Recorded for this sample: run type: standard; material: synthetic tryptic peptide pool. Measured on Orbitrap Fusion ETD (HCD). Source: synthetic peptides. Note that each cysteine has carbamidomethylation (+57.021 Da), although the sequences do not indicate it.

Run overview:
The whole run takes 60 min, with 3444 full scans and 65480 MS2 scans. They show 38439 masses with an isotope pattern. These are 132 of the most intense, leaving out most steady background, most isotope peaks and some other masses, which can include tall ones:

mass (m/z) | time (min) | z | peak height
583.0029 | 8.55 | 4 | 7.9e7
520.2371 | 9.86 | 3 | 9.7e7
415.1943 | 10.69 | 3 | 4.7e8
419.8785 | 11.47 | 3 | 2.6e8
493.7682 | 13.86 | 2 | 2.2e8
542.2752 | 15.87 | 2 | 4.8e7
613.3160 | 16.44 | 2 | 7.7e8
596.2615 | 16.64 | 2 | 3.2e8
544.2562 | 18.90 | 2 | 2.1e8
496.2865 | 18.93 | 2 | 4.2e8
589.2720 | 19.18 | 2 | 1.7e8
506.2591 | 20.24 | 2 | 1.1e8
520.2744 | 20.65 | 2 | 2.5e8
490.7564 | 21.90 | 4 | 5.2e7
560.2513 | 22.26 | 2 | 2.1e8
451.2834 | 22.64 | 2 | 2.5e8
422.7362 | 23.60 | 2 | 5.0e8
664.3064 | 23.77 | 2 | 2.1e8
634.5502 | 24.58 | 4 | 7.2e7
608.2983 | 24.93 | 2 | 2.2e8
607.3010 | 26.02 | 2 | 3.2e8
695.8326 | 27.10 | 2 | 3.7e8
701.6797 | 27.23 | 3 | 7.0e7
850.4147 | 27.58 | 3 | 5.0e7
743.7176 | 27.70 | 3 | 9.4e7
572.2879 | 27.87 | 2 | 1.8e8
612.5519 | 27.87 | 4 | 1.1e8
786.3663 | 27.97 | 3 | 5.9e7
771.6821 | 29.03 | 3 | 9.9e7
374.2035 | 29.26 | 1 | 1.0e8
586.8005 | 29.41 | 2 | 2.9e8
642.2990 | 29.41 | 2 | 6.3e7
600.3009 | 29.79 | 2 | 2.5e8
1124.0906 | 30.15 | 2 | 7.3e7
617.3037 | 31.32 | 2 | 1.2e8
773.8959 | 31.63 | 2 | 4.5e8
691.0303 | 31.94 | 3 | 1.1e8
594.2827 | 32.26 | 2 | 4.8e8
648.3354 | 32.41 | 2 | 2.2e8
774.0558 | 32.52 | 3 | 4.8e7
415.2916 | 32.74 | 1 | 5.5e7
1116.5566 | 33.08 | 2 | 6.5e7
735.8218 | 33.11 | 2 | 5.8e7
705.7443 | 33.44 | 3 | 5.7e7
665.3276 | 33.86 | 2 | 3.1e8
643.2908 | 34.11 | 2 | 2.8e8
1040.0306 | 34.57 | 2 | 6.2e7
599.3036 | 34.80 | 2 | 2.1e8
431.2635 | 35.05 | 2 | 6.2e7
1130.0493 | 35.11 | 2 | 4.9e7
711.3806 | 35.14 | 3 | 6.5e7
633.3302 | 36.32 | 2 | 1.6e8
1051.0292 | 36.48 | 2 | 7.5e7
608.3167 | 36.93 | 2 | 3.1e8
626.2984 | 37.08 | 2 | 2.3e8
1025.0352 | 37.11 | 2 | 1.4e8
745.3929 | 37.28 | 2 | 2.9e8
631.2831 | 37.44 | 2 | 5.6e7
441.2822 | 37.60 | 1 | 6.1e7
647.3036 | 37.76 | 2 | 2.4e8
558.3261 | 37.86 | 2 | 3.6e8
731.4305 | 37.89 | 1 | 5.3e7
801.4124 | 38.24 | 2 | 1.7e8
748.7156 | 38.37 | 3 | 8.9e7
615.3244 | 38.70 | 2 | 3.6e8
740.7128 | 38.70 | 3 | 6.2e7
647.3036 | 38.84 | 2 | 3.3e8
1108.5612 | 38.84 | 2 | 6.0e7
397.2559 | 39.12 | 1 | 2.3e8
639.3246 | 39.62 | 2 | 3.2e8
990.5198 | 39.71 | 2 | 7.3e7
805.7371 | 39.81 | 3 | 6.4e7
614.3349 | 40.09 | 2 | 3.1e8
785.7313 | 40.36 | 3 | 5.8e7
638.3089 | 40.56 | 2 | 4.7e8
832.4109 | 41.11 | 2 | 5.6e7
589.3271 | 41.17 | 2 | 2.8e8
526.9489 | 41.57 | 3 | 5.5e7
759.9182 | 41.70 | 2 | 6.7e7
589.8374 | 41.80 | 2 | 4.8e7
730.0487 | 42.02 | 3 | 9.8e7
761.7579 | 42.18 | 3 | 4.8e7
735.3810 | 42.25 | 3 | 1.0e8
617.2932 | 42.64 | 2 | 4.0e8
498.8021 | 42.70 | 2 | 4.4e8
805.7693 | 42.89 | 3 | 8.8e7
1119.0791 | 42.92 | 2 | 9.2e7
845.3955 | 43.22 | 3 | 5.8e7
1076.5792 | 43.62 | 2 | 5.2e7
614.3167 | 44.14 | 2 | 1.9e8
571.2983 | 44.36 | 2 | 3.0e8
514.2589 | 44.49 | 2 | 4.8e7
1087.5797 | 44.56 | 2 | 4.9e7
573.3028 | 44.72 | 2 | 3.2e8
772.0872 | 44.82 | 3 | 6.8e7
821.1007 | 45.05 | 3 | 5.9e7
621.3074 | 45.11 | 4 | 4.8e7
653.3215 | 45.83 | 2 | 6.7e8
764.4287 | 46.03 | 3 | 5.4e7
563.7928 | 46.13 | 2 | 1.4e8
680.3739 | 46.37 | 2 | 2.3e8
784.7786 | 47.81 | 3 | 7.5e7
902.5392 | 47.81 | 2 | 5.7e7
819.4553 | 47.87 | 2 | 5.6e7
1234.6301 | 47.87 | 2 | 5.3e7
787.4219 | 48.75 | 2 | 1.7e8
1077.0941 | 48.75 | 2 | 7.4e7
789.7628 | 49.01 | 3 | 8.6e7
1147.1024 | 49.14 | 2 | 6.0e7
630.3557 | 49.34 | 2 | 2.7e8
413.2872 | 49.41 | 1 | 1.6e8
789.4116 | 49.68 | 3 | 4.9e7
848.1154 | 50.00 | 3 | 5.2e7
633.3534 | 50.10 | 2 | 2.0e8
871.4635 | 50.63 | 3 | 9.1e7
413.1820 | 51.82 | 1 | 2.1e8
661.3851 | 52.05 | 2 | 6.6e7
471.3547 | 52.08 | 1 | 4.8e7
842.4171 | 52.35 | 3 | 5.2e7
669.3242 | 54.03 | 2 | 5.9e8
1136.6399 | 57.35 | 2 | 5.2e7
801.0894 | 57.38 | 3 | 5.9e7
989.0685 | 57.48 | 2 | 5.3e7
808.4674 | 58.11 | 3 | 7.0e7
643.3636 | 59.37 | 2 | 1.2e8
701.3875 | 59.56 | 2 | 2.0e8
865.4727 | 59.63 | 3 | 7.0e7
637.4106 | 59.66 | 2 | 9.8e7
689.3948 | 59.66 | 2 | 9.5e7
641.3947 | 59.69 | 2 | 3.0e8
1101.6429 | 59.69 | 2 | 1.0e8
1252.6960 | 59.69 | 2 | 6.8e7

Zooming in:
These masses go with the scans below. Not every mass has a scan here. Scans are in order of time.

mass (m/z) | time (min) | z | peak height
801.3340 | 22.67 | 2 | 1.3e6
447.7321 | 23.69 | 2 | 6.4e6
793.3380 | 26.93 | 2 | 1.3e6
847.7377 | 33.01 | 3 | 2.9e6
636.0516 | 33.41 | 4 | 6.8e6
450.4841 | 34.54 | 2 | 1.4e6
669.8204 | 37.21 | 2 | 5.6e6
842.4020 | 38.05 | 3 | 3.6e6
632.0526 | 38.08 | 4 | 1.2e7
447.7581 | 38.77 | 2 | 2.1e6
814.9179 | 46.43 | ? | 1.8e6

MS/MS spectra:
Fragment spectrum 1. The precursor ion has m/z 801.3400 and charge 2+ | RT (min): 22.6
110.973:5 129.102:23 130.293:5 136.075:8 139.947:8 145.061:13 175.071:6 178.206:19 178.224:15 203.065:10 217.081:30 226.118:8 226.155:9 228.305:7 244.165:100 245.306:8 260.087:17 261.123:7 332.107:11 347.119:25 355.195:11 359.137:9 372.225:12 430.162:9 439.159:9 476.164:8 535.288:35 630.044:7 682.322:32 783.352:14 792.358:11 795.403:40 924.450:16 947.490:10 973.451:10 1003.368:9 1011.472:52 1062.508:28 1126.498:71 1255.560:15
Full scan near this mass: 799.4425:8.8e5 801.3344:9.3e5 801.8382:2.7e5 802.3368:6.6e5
What each peak is:
244.165 y2+
372.225 y3+
535.288 y4+
682.322 y5+
795.403 y6+
924.450 y7+
1011.472 y8+
1126.498 y9+
1255.560 y10+
145.061 b2+
260.087 b3+
347.119 b4+
476.164 b5+
129.102 y1-H2O+
226.155 y2-H2O+
355.195 y3-NH3+
947.490 y8-CH4SO+
1062.508 y9-CH4SO+
175.071 internal SD-CO
203.065 internal SD
217.081 internal SE
226.118 internal QP
261.123 internal LM[Oxidation]
332.107 internal DSE
439.159 internal M[Oxidation]YQ
136.075 immonium Y
Peptide candidates:
- GSDSEDSELM[Oxidation]YQPK (99%)

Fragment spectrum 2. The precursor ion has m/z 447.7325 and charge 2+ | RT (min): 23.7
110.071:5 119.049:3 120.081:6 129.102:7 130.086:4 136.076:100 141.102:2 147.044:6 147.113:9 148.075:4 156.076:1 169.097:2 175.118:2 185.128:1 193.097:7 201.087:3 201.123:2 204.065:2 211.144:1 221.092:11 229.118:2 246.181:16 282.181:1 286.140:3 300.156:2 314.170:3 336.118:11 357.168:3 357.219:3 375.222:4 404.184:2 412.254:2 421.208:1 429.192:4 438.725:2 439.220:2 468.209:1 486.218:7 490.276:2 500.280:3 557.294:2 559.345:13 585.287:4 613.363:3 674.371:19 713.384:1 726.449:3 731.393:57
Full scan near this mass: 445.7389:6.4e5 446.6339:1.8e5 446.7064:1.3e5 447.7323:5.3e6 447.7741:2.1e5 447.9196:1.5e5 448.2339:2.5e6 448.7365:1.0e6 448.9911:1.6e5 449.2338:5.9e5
What each peak is:
147.113 y1+
246.181 y2+
375.222 y3+
559.345 y5+
674.371 y6+
731.393 y7+
221.092 b2+
336.118 b3+
129.102 y1-H2O+
130.086 y1-NH3+
713.384 y7-H2O+
193.097 a2+
438.725 precursor-H2O++
439.220 precursor-NH3++
185.128 internal LA
201.087 internal AE
201.123 internal DL-CO
229.118 internal DL
286.140 internal GDL
300.156 internal DLA
314.170 internal LAE
429.192 internal DLAE
136.076 immonium Y
Peptide candidates:
- YGDLAEVK (99%)

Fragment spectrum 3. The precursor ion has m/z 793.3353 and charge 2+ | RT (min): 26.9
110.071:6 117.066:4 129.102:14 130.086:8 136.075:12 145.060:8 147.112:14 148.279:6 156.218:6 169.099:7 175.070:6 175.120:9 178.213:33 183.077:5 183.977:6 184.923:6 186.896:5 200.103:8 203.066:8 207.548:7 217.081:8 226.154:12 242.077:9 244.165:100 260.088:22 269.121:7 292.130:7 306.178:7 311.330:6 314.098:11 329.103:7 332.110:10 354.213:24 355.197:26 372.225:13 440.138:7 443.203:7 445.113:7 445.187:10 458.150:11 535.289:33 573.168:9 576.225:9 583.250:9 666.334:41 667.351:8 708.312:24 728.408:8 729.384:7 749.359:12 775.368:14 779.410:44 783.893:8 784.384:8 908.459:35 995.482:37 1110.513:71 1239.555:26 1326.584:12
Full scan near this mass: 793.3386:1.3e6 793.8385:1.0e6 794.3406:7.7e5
Against scan 1, the neutral mass is about 16.01 Da lighter. The peaks in common include that scan's b2+, b3+, y2+, y3+ and y4+. Moved by the same mass: scan 1's y6+ to 779.410, y7+ to 908.459, y8+ to 995.482, y9+ to 1110.513, y10+ to 1239.555.
What each peak is:
147.112 y1+
244.165 y2+
372.225 y3+
535.289 y4+
666.334 y5+
779.410 y6+
908.459 y7+
995.482 y8+
1110.513 y9+
1239.555 y10+
1326.584 y11+
145.060 b2+
260.088 b3+
129.102 y1-H2O+
130.086 y1-NH3+
226.154 y2-H2O+
354.213 y3-H2O+
355.197 y3-NH3+
242.077 b3-H2O+
458.150 b5-H2O+
117.066 a2+
175.070 internal SD-CO
203.066 internal SD
217.081 internal SE
292.130 internal YQ
314.098 internal DSE-H2O
332.110 internal DSE
445.187 internal DSEL
136.075 immonium Y
Peptide candidates:
- GSDSEDSELMYQPK (99%)

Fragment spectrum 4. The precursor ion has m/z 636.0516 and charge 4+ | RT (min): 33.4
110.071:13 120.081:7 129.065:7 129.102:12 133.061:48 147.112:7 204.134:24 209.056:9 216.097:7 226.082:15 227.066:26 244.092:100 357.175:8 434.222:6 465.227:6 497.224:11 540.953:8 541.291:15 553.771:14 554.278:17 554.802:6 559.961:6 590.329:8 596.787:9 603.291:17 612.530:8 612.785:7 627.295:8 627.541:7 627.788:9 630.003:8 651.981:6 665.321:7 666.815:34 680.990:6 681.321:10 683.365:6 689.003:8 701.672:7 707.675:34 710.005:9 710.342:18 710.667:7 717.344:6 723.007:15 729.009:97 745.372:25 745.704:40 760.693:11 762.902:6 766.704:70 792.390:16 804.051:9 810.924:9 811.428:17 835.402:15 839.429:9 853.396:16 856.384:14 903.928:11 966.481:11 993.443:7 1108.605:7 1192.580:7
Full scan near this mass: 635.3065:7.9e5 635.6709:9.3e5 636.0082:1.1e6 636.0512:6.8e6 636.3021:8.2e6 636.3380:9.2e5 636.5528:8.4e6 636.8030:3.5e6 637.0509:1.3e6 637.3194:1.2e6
What each peak is:
147.112 y1+
204.134 y2+
434.222 y4+
856.384 y7+
993.443 y8+
497.224 y8++
553.771 y9++
666.815 y11++
835.402 y14++
903.928 y15++
651.981 y16+++
680.990 y17+++
710.005 y18+++
729.009 y19+++
766.704 y20+++
244.092 b2+
357.175 b3+
129.102 y1-H2O+
792.390 y7-CH4SO+
465.227 y8-CH4SO++
226.082 b2-H2O+
227.066 b2-NH3+
216.097 a2+
110.071 immonium H
120.081 immonium F
554.278 y9++ 13C
681.321 y17+++ 13C
710.342 y18+++ 13C
710.667 y18+++ 13C2
Peptide candidates:
- DQLGSSFHSHLPELHM[Oxidation]FQTEGK (99%)

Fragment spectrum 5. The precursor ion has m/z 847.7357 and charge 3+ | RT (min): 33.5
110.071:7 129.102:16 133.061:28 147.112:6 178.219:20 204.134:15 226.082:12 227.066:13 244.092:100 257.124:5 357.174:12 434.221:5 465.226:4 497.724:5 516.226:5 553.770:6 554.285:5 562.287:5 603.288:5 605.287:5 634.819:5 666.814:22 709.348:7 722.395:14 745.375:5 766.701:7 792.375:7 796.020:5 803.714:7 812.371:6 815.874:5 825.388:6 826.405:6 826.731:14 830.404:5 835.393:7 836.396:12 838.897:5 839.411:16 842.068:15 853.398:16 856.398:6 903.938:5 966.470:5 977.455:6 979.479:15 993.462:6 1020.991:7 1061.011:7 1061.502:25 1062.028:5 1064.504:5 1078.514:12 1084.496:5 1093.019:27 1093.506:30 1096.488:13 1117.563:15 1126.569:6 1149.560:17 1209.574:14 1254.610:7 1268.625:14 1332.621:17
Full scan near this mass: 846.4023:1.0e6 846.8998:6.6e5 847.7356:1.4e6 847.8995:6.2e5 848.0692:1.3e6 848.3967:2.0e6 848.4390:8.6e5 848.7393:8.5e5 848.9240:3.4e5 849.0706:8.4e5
The same neutral mass as scan 4, in a different charge state and at about the same time. Recurring here: that scan's y4+, y7+, y8+, y9++, y11++, y14++, y15++ and y20+++.
What each peak is:
147.112 y1+
204.134 y2+
434.221 y4+
562.287 y5+
709.348 y6+
856.398 y7+
993.462 y8+
553.770 y9++
1332.621 y11+
666.814 y11++
835.393 y14++
903.938 y15++
977.455 y16++
1020.991 y17++
1064.504 y18++
1093.019 y19++
1149.560 y20++
766.701 y20+++
244.092 b2+
357.174 b3+
1096.488 b10+
1209.574 b11+
605.287 b11++
129.102 y1-H2O+
1268.625 y11-CH4SO+
634.819 y11-CH4SO++
826.405 y14-H2O++
1061.011 y19-CH4SO++
1084.496 y19-NH3++
1117.563 y20-CH4SO++
226.082 b2-H2O+
227.066 b2-NH3+
842.068 precursor-NH3+++
110.071 immonium H
1093.506 y19++ 13C
Peptide candidates:
- DQLGSSFHSHLPELHM[Oxidation]FQTEGK (99%)

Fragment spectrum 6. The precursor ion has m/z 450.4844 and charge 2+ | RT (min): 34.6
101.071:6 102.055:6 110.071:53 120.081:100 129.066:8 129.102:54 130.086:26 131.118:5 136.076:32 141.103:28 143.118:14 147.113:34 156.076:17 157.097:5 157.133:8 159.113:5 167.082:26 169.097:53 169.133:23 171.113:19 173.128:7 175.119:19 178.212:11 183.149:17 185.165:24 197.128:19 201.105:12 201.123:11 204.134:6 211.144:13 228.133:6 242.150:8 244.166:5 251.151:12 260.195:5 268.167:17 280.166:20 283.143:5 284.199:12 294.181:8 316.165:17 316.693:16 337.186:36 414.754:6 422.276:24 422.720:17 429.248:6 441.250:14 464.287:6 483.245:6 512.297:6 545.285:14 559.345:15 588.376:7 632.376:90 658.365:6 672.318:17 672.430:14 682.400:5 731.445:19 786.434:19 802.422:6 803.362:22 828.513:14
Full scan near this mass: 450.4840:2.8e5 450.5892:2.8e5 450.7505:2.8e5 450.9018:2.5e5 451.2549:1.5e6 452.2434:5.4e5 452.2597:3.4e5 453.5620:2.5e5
What each peak is: none made
Peptide candidates: unknown

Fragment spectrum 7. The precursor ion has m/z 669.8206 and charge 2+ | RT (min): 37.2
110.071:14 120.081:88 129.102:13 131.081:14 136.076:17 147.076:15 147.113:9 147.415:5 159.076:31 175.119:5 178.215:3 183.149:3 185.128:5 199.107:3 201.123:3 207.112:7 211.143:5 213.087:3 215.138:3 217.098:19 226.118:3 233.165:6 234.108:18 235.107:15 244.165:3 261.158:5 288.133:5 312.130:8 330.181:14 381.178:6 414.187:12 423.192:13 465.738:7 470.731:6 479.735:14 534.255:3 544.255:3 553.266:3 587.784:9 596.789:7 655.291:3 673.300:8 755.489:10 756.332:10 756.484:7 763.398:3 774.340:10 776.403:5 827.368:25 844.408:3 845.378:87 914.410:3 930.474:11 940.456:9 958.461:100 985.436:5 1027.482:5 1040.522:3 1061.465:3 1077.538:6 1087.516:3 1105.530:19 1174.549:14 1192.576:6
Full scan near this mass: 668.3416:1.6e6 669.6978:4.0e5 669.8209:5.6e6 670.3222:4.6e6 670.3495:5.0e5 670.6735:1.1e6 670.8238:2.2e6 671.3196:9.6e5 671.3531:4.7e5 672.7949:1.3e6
What each peak is:
147.076 y2+
234.108 y3+
381.178 y4+
312.130 b3+
673.300 b6+
774.340 b7+
845.378 b8+
423.192 b8++
958.461 b9+
479.735 b9++
1105.530 b10+
553.266 b10++
596.789 b11++
655.291 b6-H2O+
756.332 b7-H2O+
827.368 b8-H2O+
414.187 b8-H2O++
940.456 b9-H2O+
470.731 b9-H2O++
1087.516 b10-H2O+
1174.549 b11-H2O+
587.784 b11-H2O++
930.474 a9+
1077.538 a10+
131.081 internal SA-CO
159.076 internal SA
185.128 internal AL
199.107 internal PT
207.112 internal FS-CO
217.098 internal FS-H2O
233.165 internal LF-CO
235.107 internal FS
261.158 internal LF
534.255 internal PTYTA
110.071 immonium H
120.081 immonium F
136.076 immonium Y
Peptide candidates:
- SSHPTYTALFSAG (99%)

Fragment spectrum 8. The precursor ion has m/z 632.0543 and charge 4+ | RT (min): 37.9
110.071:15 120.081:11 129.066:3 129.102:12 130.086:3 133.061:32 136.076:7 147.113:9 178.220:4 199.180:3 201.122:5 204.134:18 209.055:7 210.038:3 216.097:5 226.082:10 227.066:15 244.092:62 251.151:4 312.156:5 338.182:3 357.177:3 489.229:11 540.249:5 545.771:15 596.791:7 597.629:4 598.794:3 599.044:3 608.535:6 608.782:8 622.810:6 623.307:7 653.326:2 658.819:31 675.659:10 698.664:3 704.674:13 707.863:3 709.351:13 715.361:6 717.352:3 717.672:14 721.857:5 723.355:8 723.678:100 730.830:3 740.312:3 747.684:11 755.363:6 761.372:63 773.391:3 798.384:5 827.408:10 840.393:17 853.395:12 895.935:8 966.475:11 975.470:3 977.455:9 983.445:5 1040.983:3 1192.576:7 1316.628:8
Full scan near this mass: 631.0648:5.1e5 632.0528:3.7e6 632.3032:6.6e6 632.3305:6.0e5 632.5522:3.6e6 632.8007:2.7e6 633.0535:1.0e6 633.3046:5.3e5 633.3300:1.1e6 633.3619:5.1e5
Against scan 4, this peptide measures about 15.99 Da lighter. The peaks in common include that scan's b2+, b3+, y1+ and y2+. Shifted by that mass, divided by the ion's charge: scan 4's y7+ to 840.393, y8+ to 977.455, y8++ to 489.229, y9++ to 545.771, y11++ to 658.819.
What each peak is:
147.113 y1+
204.134 y2+
709.351 y6+
840.393 y7+
977.455 y8+
489.229 y8++
545.771 y9++
1316.628 y11+
658.819 y11++
715.361 y12++
827.408 y14++
895.935 y15++
597.629 y15+++
675.659 y17+++
704.674 y18+++
723.678 y19+++
761.372 y20+++
244.092 b2+
357.177 b3+
129.102 y1-H2O+
130.086 y1-NH3+
226.082 b2-H2O+
227.066 b2-NH3+
216.097 a2+
251.151 internal HL
338.182 internal SHL
755.363 internal PELHMF
110.071 immonium H
120.081 immonium F
Peptide candidates:
- DQLGSSFHSHLPELHMFQTEGK (99%)

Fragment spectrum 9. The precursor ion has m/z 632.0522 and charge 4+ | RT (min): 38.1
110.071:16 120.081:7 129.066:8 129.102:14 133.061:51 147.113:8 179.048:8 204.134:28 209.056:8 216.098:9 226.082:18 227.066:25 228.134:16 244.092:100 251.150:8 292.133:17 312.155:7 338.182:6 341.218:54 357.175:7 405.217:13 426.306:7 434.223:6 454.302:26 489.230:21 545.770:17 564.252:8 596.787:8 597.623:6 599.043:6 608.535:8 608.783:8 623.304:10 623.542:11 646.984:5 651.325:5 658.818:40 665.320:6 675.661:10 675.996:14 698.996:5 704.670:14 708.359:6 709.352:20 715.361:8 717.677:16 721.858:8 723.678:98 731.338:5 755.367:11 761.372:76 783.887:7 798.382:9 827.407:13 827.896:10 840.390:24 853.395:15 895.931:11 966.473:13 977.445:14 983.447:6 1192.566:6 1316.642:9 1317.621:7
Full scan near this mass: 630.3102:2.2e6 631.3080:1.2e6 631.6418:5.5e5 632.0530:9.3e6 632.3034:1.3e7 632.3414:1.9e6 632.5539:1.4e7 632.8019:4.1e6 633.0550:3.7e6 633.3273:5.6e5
The same precursor as scan 8 and at about the same time. Shared peaks include scan 8's y12++, y14++, y15++, y15+++, y17+++, y18+++, y19+++ and y20+++.
What each peak is:
147.113 y1+
204.134 y2+
434.223 y4+
709.352 y6+
840.390 y7+
977.445 y8+
489.230 y8++
545.770 y9++
1316.642 y11+
658.818 y11++
715.361 y12++
783.887 y13++
827.407 y14++
895.931 y15++
597.623 y15+++
675.661 y17+++
704.670 y18+++
723.678 y19+++
761.372 y20+++
244.092 b2+
357.175 b3+
129.102 y1-H2O+
226.082 b2-H2O+
227.066 b2-NH3+
216.098 a2+
251.150 internal HL
338.182 internal SHL
110.071 immonium H
120.081 immonium F
675.996 y17+++ 13C
827.896 y14++ 13C
Peptide candidates:
- DQLGSSFHSHLPELHMFQTEGK (99%)

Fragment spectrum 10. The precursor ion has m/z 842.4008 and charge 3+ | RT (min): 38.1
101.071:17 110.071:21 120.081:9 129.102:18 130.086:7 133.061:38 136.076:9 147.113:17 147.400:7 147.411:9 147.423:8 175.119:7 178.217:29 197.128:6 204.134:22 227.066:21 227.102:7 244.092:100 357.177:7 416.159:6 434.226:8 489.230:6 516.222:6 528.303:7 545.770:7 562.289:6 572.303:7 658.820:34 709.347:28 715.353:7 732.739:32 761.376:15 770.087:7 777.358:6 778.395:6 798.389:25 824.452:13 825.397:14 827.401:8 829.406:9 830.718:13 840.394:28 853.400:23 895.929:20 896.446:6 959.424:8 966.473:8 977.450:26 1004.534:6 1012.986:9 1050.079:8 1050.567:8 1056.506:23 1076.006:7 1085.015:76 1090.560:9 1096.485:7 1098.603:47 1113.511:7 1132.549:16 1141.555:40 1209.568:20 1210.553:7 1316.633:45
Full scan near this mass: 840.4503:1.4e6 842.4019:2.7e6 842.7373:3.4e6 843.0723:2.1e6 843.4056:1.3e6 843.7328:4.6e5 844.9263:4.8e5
The same neutral mass as scan 9, in a different charge state and at about the same time. Recurring here: scan 9's y8++, y9++, y11+, y11++, y12++, y14++, y15++ and y20+++.
What each peak is:
147.113 y1+
204.134 y2+
434.226 y4+
562.289 y5+
709.347 y6+
840.394 y7+
977.450 y8+
489.230 y8++
545.770 y9++
1316.633 y11+
658.820 y11++
715.353 y12++
827.401 y14++
895.929 y15++
1012.986 y17++
1056.506 y18++
1085.015 y19++
1141.555 y20++
761.376 y20+++
244.092 b2+
357.177 b3+
959.424 b9+
1096.485 b10+
1209.568 b11+
129.102 y1-H2O+
130.086 y1-NH3+
1076.006 y19-H2O++
1132.549 y20-H2O++
227.066 b2-NH3+
227.102 internal PE
101.071 immonium Q
110.071 immonium H
120.081 immonium F
1210.553 b11+ 13C
Peptide candidates:
- DQLGSSFHSHLPELHMFQTEGK (99%)

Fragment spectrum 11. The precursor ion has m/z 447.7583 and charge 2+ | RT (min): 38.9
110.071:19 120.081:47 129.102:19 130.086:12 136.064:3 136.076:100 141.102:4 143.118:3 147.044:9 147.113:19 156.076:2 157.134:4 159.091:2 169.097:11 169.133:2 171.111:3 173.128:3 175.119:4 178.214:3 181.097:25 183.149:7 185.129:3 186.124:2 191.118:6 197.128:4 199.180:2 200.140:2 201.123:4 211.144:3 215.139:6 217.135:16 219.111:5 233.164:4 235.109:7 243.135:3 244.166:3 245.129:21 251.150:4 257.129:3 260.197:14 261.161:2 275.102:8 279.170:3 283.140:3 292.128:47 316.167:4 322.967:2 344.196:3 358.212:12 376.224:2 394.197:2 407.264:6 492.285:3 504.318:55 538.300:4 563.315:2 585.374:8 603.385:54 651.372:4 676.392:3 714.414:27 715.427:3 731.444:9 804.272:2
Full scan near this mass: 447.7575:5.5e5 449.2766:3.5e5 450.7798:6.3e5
What each peak is:
147.113 y1+
260.197 y2+
407.264 y3+
504.318 y4+
603.385 y5+
731.444 y6+
292.128 b2+
129.102 y1-H2O+
130.086 y1-NH3+
714.414 y6-NH3+
275.102 b2-NH3+
169.133 internal VP-CO
197.128 internal VP
217.135 internal PF-CO
233.164 internal FL-CO
245.129 internal PF
261.161 internal FL
344.196 internal VPF
358.212 internal PFL
120.081 immonium F
136.076 immonium Y
715.427 y6-NH3+ 13C
Peptide candidates:
- YQVPFLK (99%)

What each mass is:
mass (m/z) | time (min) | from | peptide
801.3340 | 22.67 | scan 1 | GSDSEDSELM[Oxidation]YQPK
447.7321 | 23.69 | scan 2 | YGDLAEVK
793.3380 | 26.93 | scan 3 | GSDSEDSELMYQPK
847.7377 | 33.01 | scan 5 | DQLGSSFHSHLPELHM[Oxidation]FQTEGK
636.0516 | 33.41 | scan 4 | DQLGSSFHSHLPELHM[Oxidation]FQTEGK
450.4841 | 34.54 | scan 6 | unknown
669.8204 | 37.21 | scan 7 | SSHPTYTALFSAG
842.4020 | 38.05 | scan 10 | DQLGSSFHSHLPELHMFQTEGK
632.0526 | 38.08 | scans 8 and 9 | DQLGSSFHSHLPELHMFQTEGK
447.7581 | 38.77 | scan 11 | YQVPFLK
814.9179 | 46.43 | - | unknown